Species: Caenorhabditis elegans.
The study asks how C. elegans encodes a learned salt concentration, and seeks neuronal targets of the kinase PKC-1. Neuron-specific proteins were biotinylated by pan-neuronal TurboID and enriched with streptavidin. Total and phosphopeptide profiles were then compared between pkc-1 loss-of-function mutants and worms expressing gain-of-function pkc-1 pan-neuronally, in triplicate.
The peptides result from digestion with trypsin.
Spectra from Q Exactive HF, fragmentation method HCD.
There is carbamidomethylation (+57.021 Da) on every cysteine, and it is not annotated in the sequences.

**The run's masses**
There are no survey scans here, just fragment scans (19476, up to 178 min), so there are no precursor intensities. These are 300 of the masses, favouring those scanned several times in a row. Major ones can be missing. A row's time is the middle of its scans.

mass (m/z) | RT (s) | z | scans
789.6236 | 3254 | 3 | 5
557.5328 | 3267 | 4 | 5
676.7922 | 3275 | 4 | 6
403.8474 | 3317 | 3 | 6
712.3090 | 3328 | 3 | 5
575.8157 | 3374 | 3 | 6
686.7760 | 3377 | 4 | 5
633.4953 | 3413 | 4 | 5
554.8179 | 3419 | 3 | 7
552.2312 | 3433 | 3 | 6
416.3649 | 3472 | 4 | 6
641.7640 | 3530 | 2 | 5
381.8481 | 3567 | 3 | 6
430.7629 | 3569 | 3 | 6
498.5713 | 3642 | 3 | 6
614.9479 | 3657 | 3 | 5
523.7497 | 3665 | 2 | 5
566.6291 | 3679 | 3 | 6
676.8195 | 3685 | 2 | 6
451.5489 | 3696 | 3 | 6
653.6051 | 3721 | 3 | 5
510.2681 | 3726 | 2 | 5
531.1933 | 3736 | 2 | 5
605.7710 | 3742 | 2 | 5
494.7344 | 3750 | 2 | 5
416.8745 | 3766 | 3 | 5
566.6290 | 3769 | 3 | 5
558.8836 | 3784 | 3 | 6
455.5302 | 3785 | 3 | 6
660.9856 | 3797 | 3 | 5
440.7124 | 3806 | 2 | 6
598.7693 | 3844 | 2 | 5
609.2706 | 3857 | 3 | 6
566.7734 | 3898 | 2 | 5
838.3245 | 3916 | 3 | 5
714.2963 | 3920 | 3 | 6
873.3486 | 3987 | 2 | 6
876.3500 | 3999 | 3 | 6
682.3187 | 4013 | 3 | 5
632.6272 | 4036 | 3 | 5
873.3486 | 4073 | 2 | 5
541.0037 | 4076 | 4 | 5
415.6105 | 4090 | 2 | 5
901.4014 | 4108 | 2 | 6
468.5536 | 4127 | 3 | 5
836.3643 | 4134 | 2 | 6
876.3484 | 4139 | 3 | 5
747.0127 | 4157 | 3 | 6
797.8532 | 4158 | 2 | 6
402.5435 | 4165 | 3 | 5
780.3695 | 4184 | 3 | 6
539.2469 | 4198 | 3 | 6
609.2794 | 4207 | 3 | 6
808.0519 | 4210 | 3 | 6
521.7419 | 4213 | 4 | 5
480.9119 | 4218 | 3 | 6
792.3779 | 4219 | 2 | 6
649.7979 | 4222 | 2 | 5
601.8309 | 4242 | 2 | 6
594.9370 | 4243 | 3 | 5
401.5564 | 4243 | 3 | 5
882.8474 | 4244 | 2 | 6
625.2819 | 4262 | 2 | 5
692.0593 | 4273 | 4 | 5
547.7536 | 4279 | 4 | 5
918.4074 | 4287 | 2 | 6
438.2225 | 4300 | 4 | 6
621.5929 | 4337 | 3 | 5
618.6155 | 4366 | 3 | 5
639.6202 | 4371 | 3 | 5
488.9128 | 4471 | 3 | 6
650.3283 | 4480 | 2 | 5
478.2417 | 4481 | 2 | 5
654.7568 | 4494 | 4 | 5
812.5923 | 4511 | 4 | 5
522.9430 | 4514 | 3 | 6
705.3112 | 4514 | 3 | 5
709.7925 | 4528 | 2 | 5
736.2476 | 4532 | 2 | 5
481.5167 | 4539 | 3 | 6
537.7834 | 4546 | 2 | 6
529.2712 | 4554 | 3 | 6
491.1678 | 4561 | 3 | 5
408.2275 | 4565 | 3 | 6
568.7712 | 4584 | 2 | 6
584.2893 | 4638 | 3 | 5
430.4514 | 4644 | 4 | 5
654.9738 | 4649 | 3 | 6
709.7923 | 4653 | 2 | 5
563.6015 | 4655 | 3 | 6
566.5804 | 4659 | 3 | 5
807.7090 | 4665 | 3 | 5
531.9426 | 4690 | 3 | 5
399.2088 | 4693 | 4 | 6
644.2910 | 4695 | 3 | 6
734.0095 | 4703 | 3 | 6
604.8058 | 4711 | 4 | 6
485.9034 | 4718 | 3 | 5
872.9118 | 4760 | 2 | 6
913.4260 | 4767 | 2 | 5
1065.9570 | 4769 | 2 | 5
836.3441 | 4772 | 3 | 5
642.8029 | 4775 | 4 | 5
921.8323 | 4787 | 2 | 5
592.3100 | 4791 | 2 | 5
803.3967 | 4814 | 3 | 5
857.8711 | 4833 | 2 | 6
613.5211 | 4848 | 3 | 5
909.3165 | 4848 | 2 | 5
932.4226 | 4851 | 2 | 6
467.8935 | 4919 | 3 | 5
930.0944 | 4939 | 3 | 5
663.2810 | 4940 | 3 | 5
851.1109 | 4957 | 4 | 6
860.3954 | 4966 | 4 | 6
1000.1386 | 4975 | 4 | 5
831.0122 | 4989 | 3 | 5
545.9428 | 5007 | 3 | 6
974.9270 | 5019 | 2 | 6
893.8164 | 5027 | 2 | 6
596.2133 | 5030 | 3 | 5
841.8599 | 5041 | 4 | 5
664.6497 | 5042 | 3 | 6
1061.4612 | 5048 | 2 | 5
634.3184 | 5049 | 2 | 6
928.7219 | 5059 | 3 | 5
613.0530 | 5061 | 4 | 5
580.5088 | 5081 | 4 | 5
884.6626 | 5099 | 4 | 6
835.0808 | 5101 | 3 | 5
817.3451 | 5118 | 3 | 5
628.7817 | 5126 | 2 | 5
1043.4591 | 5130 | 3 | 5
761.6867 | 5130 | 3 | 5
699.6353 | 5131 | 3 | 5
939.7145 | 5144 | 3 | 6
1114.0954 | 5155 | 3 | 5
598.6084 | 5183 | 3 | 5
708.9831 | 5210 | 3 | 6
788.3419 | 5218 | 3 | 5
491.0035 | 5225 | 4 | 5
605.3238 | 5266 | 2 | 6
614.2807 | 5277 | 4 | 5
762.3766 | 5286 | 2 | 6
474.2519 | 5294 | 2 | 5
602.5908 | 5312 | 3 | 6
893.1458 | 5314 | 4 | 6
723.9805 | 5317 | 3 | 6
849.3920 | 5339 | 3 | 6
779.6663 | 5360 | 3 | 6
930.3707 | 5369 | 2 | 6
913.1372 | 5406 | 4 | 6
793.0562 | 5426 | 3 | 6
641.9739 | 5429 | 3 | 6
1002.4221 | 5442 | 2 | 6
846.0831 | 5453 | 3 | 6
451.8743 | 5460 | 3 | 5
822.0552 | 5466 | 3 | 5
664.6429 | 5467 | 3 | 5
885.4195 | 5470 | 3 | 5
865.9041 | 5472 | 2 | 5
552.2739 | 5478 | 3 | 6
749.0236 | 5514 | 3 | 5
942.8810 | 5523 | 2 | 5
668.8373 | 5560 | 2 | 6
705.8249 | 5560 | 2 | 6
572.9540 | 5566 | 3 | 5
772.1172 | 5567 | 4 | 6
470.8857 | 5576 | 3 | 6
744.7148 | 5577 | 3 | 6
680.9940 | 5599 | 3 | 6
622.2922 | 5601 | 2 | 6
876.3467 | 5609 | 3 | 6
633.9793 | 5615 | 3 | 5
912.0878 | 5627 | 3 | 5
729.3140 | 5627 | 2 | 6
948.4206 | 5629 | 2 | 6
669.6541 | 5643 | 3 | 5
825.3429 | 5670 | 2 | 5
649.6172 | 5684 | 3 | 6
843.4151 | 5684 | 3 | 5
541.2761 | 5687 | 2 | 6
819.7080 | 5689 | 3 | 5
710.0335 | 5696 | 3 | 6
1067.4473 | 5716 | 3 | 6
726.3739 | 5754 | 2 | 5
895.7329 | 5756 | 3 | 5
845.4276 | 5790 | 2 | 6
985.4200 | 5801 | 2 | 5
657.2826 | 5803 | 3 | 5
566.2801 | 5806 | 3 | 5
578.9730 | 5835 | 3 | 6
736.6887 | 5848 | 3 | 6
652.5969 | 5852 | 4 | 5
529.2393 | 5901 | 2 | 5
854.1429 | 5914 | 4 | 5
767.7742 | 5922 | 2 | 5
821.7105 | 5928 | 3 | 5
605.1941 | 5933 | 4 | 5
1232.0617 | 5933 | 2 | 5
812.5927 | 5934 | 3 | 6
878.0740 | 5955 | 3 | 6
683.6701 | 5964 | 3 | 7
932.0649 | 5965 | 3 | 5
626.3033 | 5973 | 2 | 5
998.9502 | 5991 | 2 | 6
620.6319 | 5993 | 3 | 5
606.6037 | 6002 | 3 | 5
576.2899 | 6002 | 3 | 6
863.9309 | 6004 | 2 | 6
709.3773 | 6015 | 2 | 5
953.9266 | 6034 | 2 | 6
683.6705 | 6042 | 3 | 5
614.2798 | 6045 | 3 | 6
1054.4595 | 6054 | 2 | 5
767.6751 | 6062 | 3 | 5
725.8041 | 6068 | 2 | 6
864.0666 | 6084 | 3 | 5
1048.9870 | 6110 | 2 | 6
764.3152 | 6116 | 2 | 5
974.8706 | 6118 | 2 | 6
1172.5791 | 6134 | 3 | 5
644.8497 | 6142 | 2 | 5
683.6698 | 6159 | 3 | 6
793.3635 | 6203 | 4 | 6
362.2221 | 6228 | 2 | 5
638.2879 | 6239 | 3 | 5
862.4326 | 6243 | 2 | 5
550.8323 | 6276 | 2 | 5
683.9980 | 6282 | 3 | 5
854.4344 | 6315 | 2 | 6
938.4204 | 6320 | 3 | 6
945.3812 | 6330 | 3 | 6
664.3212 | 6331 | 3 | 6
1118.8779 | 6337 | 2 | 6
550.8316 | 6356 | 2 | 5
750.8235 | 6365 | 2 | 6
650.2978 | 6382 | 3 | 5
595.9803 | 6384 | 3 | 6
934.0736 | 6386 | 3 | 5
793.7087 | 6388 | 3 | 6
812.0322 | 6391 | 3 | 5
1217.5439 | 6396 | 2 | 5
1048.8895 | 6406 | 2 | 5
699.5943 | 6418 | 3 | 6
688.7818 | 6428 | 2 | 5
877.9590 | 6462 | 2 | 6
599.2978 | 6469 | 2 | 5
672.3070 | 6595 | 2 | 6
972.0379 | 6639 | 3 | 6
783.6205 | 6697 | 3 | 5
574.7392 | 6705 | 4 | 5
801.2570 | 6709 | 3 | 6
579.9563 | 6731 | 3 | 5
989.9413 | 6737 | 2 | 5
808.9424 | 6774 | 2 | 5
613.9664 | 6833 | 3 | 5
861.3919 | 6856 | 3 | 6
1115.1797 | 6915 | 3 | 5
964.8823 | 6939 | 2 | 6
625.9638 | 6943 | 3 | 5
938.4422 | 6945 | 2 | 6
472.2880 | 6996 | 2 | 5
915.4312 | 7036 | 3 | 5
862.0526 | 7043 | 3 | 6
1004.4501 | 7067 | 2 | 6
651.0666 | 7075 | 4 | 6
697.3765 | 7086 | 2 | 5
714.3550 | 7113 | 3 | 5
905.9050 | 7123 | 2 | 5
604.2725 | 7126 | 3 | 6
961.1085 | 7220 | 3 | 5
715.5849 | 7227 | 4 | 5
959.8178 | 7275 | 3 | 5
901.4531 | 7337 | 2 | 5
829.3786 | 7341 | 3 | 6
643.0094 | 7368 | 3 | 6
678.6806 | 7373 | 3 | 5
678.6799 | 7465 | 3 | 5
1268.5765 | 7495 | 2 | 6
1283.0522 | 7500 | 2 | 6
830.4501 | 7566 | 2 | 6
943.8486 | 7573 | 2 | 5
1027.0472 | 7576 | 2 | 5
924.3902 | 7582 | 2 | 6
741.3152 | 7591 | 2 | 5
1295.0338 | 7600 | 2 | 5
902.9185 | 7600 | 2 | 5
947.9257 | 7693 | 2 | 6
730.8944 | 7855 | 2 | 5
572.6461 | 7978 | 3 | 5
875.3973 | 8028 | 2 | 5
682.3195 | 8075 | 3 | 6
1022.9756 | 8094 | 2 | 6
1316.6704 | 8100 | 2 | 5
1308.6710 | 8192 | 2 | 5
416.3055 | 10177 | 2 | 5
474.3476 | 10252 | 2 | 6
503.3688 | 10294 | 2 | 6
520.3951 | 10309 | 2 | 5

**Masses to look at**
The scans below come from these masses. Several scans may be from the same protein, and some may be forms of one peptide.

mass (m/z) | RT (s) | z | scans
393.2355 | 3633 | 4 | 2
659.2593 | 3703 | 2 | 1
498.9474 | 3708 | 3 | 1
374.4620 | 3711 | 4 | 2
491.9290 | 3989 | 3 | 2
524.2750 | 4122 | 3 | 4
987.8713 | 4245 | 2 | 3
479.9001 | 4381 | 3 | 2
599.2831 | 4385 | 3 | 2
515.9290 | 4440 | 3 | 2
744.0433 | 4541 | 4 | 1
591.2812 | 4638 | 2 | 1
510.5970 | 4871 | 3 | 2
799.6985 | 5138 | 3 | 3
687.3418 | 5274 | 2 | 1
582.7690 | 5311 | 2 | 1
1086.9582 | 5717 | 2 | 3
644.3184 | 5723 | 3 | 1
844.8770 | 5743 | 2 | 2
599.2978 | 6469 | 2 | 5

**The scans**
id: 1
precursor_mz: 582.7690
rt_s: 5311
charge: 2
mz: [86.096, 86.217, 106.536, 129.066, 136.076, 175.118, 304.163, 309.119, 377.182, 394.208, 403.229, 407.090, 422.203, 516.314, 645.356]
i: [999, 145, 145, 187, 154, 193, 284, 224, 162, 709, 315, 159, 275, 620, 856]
Possible peptides:
1. [-17.0265]-QQS[+79.9663]IEIVER	firm
Marked peaks:
| m/z | ion |
|---|---|
| 86.096 | imm. L/I |
| 175.118 | y1 |
| 304.163 | y2 |
| 309.119 | b3-H3PO4 |
| 403.229 | y3 |
| 407.090 | b3 |
| 422.203 | b4-H3PO4 |
| 516.314 | y4 |
| 645.356 | y5 |

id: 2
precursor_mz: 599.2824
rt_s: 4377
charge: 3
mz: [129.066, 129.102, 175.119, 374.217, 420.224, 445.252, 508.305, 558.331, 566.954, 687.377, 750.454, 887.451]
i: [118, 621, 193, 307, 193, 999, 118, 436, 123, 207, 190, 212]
Possible peptides:
1. DDKNRLS[+79.9663]AEEIAAQR	good
Marked peaks:
| m/z | ion |
|---|---|
| 175.119 | y1 |
| 374.217 | y3 |
| 445.252 | y4 |
| 558.331 | y5 |
| 687.377 | y6 |
| 887.451 | y8 |

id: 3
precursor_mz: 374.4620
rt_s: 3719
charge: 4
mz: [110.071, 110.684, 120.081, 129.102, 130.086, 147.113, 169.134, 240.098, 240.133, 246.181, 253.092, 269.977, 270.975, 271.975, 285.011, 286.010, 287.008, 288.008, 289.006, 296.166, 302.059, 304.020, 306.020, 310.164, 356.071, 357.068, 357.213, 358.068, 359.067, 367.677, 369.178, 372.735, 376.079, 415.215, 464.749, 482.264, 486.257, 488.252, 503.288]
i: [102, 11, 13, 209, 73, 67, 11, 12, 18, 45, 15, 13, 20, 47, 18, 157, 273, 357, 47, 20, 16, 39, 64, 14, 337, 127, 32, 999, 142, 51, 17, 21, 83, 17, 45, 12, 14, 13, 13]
Possible peptides:
1. KQELHDLKQEVK	good
Marked peaks:
| m/z | ion |
|---|---|
| 110.071 | imm. H |
| 129.102 | y1-H2O |
| 130.086 | y1-NH3 |
| 147.113 | y1 |
| 240.133 | b2-NH3 |
| 246.181 | y2 |
| 310.164 | b5-NH3++ |
| 357.213 | y3-H2O |
| 367.677 | b6-NH3++ |
| 369.178 | b3-NH3 |
| 372.735 | y6++ |
| 482.264 | b4-NH3 |
| 486.257 | y4-NH3 |
| 503.288 | y4 |

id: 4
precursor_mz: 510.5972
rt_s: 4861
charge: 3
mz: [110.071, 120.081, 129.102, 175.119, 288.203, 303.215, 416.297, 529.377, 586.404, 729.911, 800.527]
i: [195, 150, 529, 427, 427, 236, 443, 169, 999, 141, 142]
Possible peptides:
1. KMS[+79.9663]ESSTLGIIKR	tentative
2. KMSESS[+79.9663]TLGIIKR	speculative
3. KMSES[+79.9663]STLGIIKR	speculative
4. KMSESST[+79.9663]LGIIKR	speculative
The peaks do not settle the modification site.
Marked peaks (top candidate):
| m/z | ion |
|---|---|
| 175.119 | y1 |
| 303.215 | y2 |
| 416.297 | y3 |
| 529.377 | y4 |
| 586.404 | y5 |
| 800.527 | y7 |

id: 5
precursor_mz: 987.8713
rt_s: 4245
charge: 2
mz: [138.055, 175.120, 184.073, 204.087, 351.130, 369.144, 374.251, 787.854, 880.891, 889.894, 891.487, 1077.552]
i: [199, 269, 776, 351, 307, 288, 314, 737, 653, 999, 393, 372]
Possible peptides:
1. FGS[+79.9663]S[+79.9663]DDEGETETSVAKR	good
Marked peaks:
| m/z | ion |
|---|---|
| 175.120 | y1 |
| 374.251 | y3 |
| 891.487 | y8 |
| 1077.552 | y10 |

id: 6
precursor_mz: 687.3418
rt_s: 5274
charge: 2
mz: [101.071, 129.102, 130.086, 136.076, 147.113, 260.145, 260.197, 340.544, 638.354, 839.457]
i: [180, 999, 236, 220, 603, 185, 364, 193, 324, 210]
Possible peptides:
1. KMS[+79.9663]ESSTLGIIK	speculative
2. KMSES[+79.9663]STLGIIK	speculative
3. KMSESS[+79.9663]TLGIIK	speculative
4. KMSESST[+79.9663]LGIIK	speculative
The peaks do not settle the modification site.
Marked peaks (top candidate):
| m/z | ion |
|---|---|
| 129.102 | y1-H2O |
| 130.086 | y1-NH3 |
| 147.113 | y1 |
| 260.145 | b2 |
| 260.197 | y2 |
| 638.354 | parent-H3PO4++ |

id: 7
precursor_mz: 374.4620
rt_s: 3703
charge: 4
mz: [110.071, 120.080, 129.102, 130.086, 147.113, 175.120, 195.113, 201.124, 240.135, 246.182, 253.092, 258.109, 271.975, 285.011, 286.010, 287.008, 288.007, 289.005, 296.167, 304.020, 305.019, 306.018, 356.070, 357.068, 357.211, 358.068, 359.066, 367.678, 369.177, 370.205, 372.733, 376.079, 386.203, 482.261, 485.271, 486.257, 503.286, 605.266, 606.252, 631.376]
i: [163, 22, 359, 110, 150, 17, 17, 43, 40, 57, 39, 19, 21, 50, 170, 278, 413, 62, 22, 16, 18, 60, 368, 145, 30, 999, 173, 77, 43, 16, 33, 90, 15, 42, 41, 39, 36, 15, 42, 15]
Same precursor as scan 3 and at about the same time. Recurring here: scan 3's y1, y2, y4 and y6++.
Possible peptides:
1. KQELHDLKQEVK	firm
Marked peaks:
| m/z | ion |
|---|---|
| 110.071 | imm. H |
| 120.080 | b2-H2O++ |
| 129.102 | y1-H2O |
| 130.086 | y1-NH3 |
| 147.113 | y1 |
| 240.135 | b2-NH3 |
| 246.182 | y2 |
| 357.211 | y3-H2O |
| 367.678 | b6-NH3++ |
| 369.177 | b3-NH3 |
| 370.205 | parent-NH3++++ |
| 372.733 | y6++ |
| 386.203 | b3 |
| 482.261 | b4-NH3 |
| 485.271 | y4-H2O |
| 486.257 | y4-NH3 |
| 503.286 | y4 |
| 631.376 | y5 |

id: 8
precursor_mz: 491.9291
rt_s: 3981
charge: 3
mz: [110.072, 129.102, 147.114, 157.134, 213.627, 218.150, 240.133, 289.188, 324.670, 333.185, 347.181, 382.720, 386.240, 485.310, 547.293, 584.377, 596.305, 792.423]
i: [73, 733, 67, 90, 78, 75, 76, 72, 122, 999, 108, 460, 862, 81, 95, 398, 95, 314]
Possible peptides:
1. KPETAS[+79.9663]PVVVPAAK	good
2. KPET[+79.9663]ASPVVVPAAK	speculative
The peaks do not settle the modification site.
Marked peaks (top candidate):
| m/z | ion |
|---|---|
| 129.102 | y1-H2O |
| 147.114 | y1 |
| 218.150 | y2 |
| 240.133 | PAA internal |
| 289.188 | y3 |
| 347.181 | b7-H3PO4++ |
| 386.240 | y4 |
| 485.310 | y5 |
| 584.377 | y6 |
| 596.305 | b6-H3PO4 |
| 792.423 | b8-H3PO4 |

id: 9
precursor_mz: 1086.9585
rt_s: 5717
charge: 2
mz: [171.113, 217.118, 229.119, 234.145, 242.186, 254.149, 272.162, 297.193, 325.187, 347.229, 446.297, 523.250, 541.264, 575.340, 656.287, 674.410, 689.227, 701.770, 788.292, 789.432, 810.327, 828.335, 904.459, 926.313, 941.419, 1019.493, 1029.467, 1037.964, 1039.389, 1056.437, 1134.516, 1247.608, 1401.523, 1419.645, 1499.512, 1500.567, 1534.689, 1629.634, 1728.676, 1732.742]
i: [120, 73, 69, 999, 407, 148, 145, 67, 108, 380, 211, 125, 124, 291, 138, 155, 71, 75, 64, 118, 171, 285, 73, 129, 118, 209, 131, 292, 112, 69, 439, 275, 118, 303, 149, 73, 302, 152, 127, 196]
Possible peptides:
1. IGTAS[+79.9663]EDGDIDDDDVEVIKS	good
2. IGT[+79.9663]ASEDGDIDDDDVEVIKS	speculative
The peaks do not settle the modification site.
Marked peaks (top candidate):
| m/z | ion |
|---|---|
| 171.113 | b2 |
| 217.118 | y2-NH3 |
| 229.119 | DI internal |
| 234.145 | y2 |
| 242.186 | IK internal |
| 254.149 | b3-H2O |
| 272.162 | b3 |
| 325.187 | b4-H2O |
| 347.229 | y3 |
| 446.297 | y4 |
| 541.264 | b6-H3PO4 |
| 575.340 | y5 |
| 656.287 | b7-H3PO4 |
| 674.410 | y6 |
| 789.432 | y7 |
| 828.335 | b9-H3PO4 |
| 904.459 | y8 |
| 926.313 | b9 |
| 941.419 | b10-H3PO4 |
| 1019.493 | y9 |
| 1037.964 | parent-H3PO4++ |
| 1039.389 | b10 |
| 1056.437 | b11-H3PO4 |
| 1134.516 | y10 |
| 1247.608 | y11 |
| 1401.523 | b14-H3PO4 |
| 1419.645 | y13 |
| 1499.512 | b14 |
| 1534.689 | y14 |
| 1629.634 | b16-H3PO4 |
| 1728.676 | b17-H3PO4 |
| 1732.742 | y16-H3PO4 |

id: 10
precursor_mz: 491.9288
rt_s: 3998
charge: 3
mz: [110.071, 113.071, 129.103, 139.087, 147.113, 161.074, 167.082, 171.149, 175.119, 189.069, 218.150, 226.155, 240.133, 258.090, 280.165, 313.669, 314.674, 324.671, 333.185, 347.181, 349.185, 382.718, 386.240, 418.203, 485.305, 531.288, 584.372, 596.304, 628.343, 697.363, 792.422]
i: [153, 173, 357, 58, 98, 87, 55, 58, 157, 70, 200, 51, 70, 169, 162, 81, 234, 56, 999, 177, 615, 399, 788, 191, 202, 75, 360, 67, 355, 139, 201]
The same precursor as scan 8 and at about the same time. Shared peaks include that scan's y1, y2, y4, y5 and y6.
Possible peptides:
1. KPETAS[+79.9663]PVVVPAAK	good
2. KPET[+79.9663]ASPVVVPAAK	speculative
The peaks do not settle the modification site.
Marked peaks (top candidate):
| m/z | ion |
|---|---|
| 129.103 | y1-H2O |
| 147.113 | y1 |
| 218.150 | y2 |
| 226.155 | b2 |
| 240.133 | PAA internal |
| 347.181 | b7-H3PO4++ |
| 386.240 | y4 |
| 485.305 | y5 |
| 584.372 | y6 |
| 596.304 | b6-H3PO4 |
| 792.422 | b8-H3PO4 |

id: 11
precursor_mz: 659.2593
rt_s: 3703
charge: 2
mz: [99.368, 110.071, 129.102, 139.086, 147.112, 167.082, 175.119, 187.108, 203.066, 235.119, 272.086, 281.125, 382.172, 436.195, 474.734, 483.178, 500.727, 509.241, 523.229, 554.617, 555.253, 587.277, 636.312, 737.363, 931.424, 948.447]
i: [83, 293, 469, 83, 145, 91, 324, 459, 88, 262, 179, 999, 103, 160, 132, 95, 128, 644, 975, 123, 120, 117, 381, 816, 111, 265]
Possible peptides:
1. SDS[+79.9663]PNTISTCR	firm
Marked peaks:
| m/z | ion |
|---|---|
| 175.119 | y1 |
| 203.066 | b2 |
| 272.086 | b3-H3PO4 |
| 436.195 | y3 |
| 474.734 | y8++ |
| 483.178 | b5-H3PO4 |
| 509.241 | y9-H3PO4++ |
| 523.229 | y4 |
| 636.312 | y5 |
| 737.363 | y6 |
| 931.424 | y8-NH3 |
| 948.447 | y8 |

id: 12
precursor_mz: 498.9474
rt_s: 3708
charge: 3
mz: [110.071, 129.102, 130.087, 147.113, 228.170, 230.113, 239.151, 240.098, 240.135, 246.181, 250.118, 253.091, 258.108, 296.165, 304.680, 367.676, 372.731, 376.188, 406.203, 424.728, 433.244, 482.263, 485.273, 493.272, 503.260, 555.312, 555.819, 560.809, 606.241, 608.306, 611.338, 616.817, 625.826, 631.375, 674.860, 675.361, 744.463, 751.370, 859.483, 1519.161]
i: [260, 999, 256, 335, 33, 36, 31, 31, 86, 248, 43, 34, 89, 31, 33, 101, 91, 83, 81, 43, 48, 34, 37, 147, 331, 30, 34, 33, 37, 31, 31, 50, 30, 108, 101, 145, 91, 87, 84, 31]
The same neutral mass as scan 3, in a different charge state and at about the same time. Shared peaks include that scan's y1, y2 and y6++.
Possible peptides:
1. KQELHDLKQEVK	firm
Marked peaks:
| m/z | ion |
|---|---|
| 110.071 | imm. H |
| 129.102 | y1-H2O |
| 130.087 | y1-NH3 |
| 147.113 | y1 |
| 228.170 | y2-H2O |
| 230.113 | QE-CO internal |
| 239.151 | b2-H2O |
| 240.098 | QE-H2O internal |
| 240.135 | b2-NH3 |
| 246.181 | y2 |
| 253.091 | HD internal |
| 258.108 | QE internal |
| 367.676 | b6-NH3++ |
| 372.731 | y6++ |
| 376.188 | b6++ |
| 482.263 | b4-NH3 |
| 485.273 | y4-H2O |
| 493.272 | parent-NH3+++ |
| 555.312 | y9++ |
| 560.809 | b9++ |
| 616.817 | b10-NH3++ |
| 631.375 | y5 |
| 674.860 | b11++ |
| 675.361 | y11-NH3++ |
| 744.463 | y6 |
| 751.370 | b6 |
| 859.483 | y7 |

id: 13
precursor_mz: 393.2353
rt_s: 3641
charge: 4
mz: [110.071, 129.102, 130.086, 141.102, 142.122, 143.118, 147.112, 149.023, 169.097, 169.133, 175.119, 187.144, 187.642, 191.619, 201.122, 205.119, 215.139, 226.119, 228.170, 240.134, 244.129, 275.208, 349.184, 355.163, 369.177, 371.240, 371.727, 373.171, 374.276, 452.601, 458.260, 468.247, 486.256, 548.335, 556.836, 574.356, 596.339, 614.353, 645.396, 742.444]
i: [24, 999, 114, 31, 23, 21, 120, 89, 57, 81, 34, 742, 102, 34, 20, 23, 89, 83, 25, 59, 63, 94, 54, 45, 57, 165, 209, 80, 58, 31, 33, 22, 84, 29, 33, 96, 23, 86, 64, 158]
Possible peptides:
1. TIDKEIKPAAEVKK	firm
Marked peaks:
| m/z | ion |
|---|---|
| 129.102 | y1-H2O |
| 130.086 | y1-NH3 |
| 141.102 | PA-CO internal |
| 147.112 | y1 |
| 169.097 | PA internal |
| 187.144 | a2 |
| 187.642 | y3++ |
| 215.139 | b2 |
| 228.170 | VK internal |
| 240.134 | PAA internal |
| 244.129 | DK internal |
| 275.208 | y2 |
| 355.163 | DKE-H2O internal |
| 369.177 | PAAE internal |
| 371.727 | y7++ |
| 373.171 | DKE internal |
| 374.276 | y3 |
| 452.601 | y12+++ |
| 458.260 | b4 |
| 468.247 | PAAEV internal |
| 486.256 | IDKE internal |
| 556.836 | y10++ |
| 574.356 | y5 |
| 596.339 | PAAEVK internal |
| 645.396 | y6 |
| 742.444 | y7 |

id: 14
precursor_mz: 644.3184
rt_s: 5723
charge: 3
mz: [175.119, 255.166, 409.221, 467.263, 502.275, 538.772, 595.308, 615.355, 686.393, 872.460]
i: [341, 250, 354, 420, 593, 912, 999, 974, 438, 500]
Possible peptides:
1. ATHVS[+79.9663]PSLSVDAALQQAR	tentative
2. ATHVSPS[+79.9663]LSVDAALQQAR	speculative
3. ATHVSPSLS[+79.9663]VDAALQQAR	speculative
The peaks do not settle the modification site.
Marked peaks (top candidate):
| m/z | ion |
|---|---|
| 175.119 | y1 |
| 409.221 | b4 |
| 502.275 | y4 |
| 538.772 | b11-H3PO4++ |
| 615.355 | y5 |
| 686.393 | y6 |
| 872.460 | y8 |

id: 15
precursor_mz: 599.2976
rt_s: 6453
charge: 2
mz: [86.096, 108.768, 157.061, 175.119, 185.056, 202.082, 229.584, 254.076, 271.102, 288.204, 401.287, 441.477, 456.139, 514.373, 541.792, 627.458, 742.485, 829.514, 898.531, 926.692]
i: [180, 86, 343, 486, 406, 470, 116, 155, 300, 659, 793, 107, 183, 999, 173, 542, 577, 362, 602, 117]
Possible peptides:
1. SNS[+79.9663]SDLLILR	firm
Marked peaks:
| m/z | ion |
|---|---|
| 86.096 | imm. L/I |
| 175.119 | y1 |
| 185.056 | b2-NH3 |
| 202.082 | b2 |
| 271.102 | b3-H3PO4 |
| 288.204 | y2 |
| 401.287 | y3 |
| 514.373 | y4 |
| 627.458 | y5 |
| 742.485 | y6 |
| 829.514 | y7 |
| 898.531 | y8-H3PO4 |

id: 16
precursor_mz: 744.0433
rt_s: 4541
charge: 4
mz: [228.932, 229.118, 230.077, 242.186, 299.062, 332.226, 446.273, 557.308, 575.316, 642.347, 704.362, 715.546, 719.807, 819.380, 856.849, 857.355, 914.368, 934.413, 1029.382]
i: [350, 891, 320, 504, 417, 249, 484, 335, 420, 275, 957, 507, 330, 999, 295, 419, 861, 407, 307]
Possible peptides:
1. IDLKGDGFGEEHDDS[+79.9663]DDNDDEENGKK	good
Marked peaks:
| m/z | ion |
|---|---|
| 229.118 | b2 |
| 230.077 | DN internal |
| 242.186 | LK internal |
| 332.226 | y3 |
| 446.273 | y4 |
| 557.308 | y5-H2O |
| 575.316 | y5 |
| 642.347 | b6 |
| 704.362 | y6 |
| 819.380 | y7 |
| 856.849 | b16-H3PO4++ |
| 857.355 | b16-H3PO4++ isotope |
| 914.368 | b17-H3PO4++ |
| 934.413 | y8 |

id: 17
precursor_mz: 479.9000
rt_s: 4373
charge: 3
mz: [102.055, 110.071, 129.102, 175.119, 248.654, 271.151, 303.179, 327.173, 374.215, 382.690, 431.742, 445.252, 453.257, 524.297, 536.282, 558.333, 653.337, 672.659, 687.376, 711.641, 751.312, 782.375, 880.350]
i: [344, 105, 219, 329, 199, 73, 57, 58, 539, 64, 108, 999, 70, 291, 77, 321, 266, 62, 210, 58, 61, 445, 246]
Compared with scan 2, the neutral mass is about 358.15 Da lighter. The peaks in common include that scan's y1, y3, y4, y5 and y6.
Possible peptides:
1. NRLS[+79.9663]AEEIAAQR	firm
Marked peaks:
| m/z | ion |
|---|---|
| 102.055 | imm. E |
| 175.119 | y1 |
| 271.151 | b2 |
| 303.179 | y2 |
| 327.173 | b6-H3PO4++ |
| 374.215 | y3 |
| 445.252 | y4 |
| 453.257 | b4-H3PO4 |
| 524.297 | b5-H3PO4 |
| 558.333 | y5 |
| 653.337 | b6-H3PO4 |
| 687.376 | y6 |
| 751.312 | b6 |
| 782.375 | b7-H3PO4 |
| 880.350 | b7 |

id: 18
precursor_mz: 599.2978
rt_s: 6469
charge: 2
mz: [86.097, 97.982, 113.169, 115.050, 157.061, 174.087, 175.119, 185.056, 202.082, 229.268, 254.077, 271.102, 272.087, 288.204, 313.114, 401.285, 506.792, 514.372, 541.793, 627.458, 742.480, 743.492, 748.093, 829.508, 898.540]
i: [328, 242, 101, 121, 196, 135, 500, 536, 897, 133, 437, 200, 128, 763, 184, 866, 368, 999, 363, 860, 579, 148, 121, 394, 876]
Same precursor as scan 15 and at about the same time. The peaks in common include that scan's b2, y1, y2, y3, y4, y5, y6 and y7.
Possible peptides:
1. SNS[+79.9663]SDLLILR	firm
Marked peaks:
| m/z | ion |
|---|---|
| 86.097 | imm. L/I |
| 174.087 | a2 |
| 175.119 | y1 |
| 185.056 | b2-NH3 |
| 202.082 | b2 |
| 271.102 | b3-H3PO4 |
| 288.204 | y2 |
| 401.285 | y3 |
| 506.792 | y9-H3PO4++ |
| 514.372 | y4 |
| 627.458 | y5 |
| 742.480 | y6 |
| 829.508 | y7 |
| 898.540 | y8-H3PO4 |

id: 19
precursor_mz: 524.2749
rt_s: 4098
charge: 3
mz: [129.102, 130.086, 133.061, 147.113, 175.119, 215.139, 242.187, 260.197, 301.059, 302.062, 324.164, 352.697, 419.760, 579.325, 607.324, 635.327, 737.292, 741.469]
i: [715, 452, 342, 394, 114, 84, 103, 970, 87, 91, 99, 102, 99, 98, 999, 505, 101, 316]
Possible peptides: no peptide assigned

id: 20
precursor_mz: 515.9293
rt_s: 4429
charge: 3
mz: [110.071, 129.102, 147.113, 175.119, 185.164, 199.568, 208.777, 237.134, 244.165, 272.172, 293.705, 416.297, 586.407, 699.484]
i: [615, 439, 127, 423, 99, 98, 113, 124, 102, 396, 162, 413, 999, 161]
Possible peptides:
1. KM[+15.9949]S[+79.9663]ESSTLGIIKR	speculative
2. KM[+15.9949]SES[+79.9663]STLGIIKR	speculative
3. KM[+15.9949]SESS[+79.9663]TLGIIKR	speculative
4. KM[+15.9949]SESST[+79.9663]LGIIKR	speculative
The peaks do not settle the modification site.
Marked peaks (top candidate):
| m/z | ion |
|---|---|
| 175.119 | y1 |
| 293.705 | y5++ |
| 416.297 | y3 |
| 586.407 | y5 |
| 699.484 | y6 |

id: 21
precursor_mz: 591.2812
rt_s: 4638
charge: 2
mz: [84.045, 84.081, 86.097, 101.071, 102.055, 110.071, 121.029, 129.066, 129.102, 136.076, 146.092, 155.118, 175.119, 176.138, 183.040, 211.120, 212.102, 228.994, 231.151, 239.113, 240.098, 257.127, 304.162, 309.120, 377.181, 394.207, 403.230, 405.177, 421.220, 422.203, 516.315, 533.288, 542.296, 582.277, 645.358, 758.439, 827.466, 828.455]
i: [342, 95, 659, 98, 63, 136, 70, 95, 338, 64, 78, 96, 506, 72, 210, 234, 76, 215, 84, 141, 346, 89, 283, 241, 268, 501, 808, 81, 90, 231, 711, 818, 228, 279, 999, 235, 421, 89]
Against scan 1, this peptide measures about 17.02 Da heavier. Recurring here: that scan's y1, y2, y3, y4 and y5.
Possible peptides:
1. QQS[+79.9663]IEIVER	firm
Marked peaks:
| m/z | ion |
|---|---|
| 84.045 | imm. E-H2O |
| 86.097 | imm. L/I |
| 101.071 | a1 |
| 102.055 | imm. E |
| 175.119 | y1 |
| 239.113 | b2-H2O |
| 240.098 | b2-NH3 |
| 257.127 | b2 |
| 304.162 | y2 |
| 403.230 | y3 |
| 516.315 | y4 |
| 542.296 | parent-H3PO4++ |
| 582.277 | parent-H2O++ |
| 645.358 | y5 |
| 758.439 | y6 |
| 827.466 | y7-H3PO4 |

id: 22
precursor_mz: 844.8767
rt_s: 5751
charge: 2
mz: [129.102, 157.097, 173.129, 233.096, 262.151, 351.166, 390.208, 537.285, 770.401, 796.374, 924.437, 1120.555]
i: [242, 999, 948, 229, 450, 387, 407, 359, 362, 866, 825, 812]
Possible peptides:
1. TVGGSS[+79.9663]PVQQMFQSR	fair
2. TVGGS[+79.9663]SPVQQMFQSR	speculative
3. T[+79.9663]VGGSSPVQQMFQSR	speculative
The peaks do not settle the modification site.
Marked peaks (top candidate):
| m/z | ion |
|---|---|
| 129.102 | VG-CO internal |
| 157.097 | VG internal |
| 173.129 | a2 |
| 262.151 | y2 |
| 390.208 | y3 |
| 537.285 | y4 |
| 796.374 | y6 |
| 924.437 | y7 |
| 1120.555 | y9 |

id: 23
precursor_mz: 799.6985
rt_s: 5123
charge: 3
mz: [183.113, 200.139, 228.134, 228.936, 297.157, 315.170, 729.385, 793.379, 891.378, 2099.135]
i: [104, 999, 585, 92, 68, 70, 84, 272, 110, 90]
Possible peptides:
1. NLSTTVSSLPNHADS[+79.9663]PVSTSM[+15.9949]R	tentative
Marked peaks:
| m/z | ion |
|---|---|
| 200.139 | a2 |
| 228.134 | b2 |
| 297.157 | b3-H2O |
| 315.170 | b3 |
| 729.385 | y7-CH4SO |
| 793.379 | y7 |
| 891.378 | y16++ |

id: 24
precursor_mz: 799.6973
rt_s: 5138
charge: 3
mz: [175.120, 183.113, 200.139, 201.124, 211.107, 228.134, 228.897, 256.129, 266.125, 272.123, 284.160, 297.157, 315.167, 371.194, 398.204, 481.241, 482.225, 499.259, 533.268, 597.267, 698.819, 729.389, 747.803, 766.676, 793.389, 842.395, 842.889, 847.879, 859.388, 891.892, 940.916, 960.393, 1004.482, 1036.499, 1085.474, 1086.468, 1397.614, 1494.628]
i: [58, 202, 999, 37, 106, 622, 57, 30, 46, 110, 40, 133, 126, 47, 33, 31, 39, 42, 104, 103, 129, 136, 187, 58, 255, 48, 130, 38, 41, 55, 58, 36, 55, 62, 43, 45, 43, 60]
Possible peptides:
1. NLSTTVSSLPNHADS[+79.9663]PVSTSM[+15.9949]R	good
Marked peaks:
| m/z | ion |
|---|---|
| 175.120 | y1 |
| 183.113 | LS-H2O internal |
| 200.139 | a2 |
| 201.124 | LS internal |
| 211.107 | b2-NH3 |
| 228.134 | b2 |
| 284.160 | PVS internal |
| 297.157 | b3-H2O |
| 315.167 | b3 |
| 398.204 | b4-H2O |
| 499.259 | b5-H2O |
| 533.268 | y5-CH4SO |
| 597.267 | y5 |
| 698.819 | y13-H3PO4++ |
| 729.389 | y7-CH4SO |
| 747.803 | y13++ |
| 793.389 | y7 |
| 842.395 | y16-H3PO4++ |
| 940.916 | y17++ |
| 960.393 | y8 |
| 1036.499 | y20-H3PO4++ |
| 1085.474 | y20++ |

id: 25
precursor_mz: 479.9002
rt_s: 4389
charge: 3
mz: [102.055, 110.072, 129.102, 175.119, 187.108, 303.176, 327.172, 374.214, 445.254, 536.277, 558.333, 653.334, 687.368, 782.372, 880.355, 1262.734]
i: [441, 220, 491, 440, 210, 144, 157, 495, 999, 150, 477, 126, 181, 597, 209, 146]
The same precursor as scan 17 and at about the same time. Shared peaks include that scan's b7, y1, y2, y3, y4, y5 and y6.
Possible peptides:
1. NRLS[+79.9663]AEEIAAQR	firm
Marked peaks:
| m/z | ion |
|---|---|
| 102.055 | imm. E |
| 175.119 | y1 |
| 303.176 | y2 |
| 327.172 | b6-H3PO4++ |
| 374.214 | y3 |
| 445.254 | y4 |
| 558.333 | y5 |
| 653.334 | b6-H3PO4 |
| 687.368 | y6 |
| 782.372 | b7-H3PO4 |
| 880.355 | b7 |

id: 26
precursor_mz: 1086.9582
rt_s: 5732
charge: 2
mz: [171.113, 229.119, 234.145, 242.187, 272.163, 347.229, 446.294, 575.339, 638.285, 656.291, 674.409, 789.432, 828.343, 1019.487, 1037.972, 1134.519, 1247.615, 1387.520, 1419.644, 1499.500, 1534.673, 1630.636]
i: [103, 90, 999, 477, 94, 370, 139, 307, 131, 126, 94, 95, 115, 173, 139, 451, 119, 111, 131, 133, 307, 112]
Same precursor as scan 9 and at about the same time. The peaks in common include that scan's y5, y6, y7, y9, y10, y11, y13 and y14.
Possible peptides:
1. IGTAS[+79.9663]EDGDIDDDDVEVIKS	fair
2. IGT[+79.9663]ASEDGDIDDDDVEVIKS	speculative
The peaks do not settle the modification site.
Marked peaks (top candidate):
| m/z | ion |
|---|---|
| 171.113 | b2 |
| 229.119 | DI internal |
| 234.145 | y2 |
| 242.187 | IK internal |
| 272.163 | b3 |
| 347.229 | y3 |
| 446.294 | y4 |
| 575.339 | y5 |
| 656.291 | b7-H3PO4 |
| 674.409 | y6 |
| 789.432 | y7 |
| 828.343 | b9-H3PO4 |
| 1019.487 | y9 |
| 1037.972 | parent-H3PO4++ |
| 1134.519 | y10 |
| 1247.615 | y11 |
| 1419.644 | y13 |
| 1499.500 | b14 |
| 1534.673 | y14 |

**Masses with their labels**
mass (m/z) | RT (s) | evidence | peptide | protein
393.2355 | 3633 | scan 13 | TIDKEIKPAAEVKK | npp-9
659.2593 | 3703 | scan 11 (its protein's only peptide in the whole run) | SDS[+79.9663]PNTISTCR | C53A5.13 (rests on one peptide)
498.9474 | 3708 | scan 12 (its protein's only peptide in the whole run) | KQELHDLKQEVK | eat-6 (rests on one peptide)
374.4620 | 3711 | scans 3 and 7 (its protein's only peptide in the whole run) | KQELHDLKQEVK | eat-6 (rests on one peptide)
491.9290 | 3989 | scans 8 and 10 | KPETAS[+79.9663]PVVVPAAK (site uncertain) | npp-9
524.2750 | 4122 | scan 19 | not assigned | -
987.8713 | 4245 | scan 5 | FGS[+79.9663]S[+79.9663]DDEGETETSVAKR | ZC262.2
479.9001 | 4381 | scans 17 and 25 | NRLS[+79.9663]AEEIAAQR | ZC262.2
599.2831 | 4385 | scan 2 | DDKNRLS[+79.9663]AEEIAAQR | ZC262.2
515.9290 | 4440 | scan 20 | KM[+15.9949]S[+79.9663]ESSTLGIIKR (site uncertain) | acl-4
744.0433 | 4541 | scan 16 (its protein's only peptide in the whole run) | IDLKGDGFGEEHDDS[+79.9663]DDNDDEENGKK | riok-1 (rests on one peptide)
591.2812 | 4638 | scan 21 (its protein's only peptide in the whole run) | QQS[+79.9663]IEIVER | pqn-87 (rests on one peptide)
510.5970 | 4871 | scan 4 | KMS[+79.9663]ESSTLGIIKR (site uncertain) | acl-4
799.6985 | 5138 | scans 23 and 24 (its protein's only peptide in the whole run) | NLSTTVSSLPNHADS[+79.9663]PVSTSM[+15.9949]R | rilp-1 (rests on one peptide)
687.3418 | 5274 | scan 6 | KMS[+79.9663]ESSTLGIIK (site uncertain) | acl-4
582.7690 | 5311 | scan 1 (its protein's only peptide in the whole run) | [-17.0265]-QQS[+79.9663]IEIVER | pqn-87 (rests on one peptide)
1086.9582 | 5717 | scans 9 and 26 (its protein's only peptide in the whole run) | IGTAS[+79.9663]EDGDIDDDDVEVIKS (site uncertain) | hrg-4 (rests on one peptide)
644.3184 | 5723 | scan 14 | ATHVS[+79.9663]PSLSVDAALQQAR (site uncertain) | Regulatory protein zeste (Q09592)
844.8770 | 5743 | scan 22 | TVGGSS[+79.9663]PVQQMFQSR (site uncertain) | Regulatory protein zeste (Q09592)
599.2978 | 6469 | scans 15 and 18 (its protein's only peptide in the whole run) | SNS[+79.9663]SDLLILR | aakg-5 (rests on one peptide)

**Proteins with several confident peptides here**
- Scans 2, 5, 17 and 25: 3 peptides of Uncharacterized protein ZC262.2 (ZC262.2, P34594). These scans cover residues 7-23 and 108-122 of its 233 residues.
- Scans 4, 6 and 20: 2 peptides of Phospholipid/glycerol acyltransferase domain-containing protein (acl-4, Q9N5S8). These scans cover residues 160-172 of its 617 residues.
- Scans 8, 10 and 13: 2 peptides of Nuclear Pore complex Protein (npp-9, Q86G90). These scans cover residues 225-238 and 421-434 of its 884 residues.
- Scans 14 and 22: 2 peptides of Regulatory protein zeste (CELE_M106.2, Q09592). These scans cover residues 10-24 and 317-334 of its 483 residues.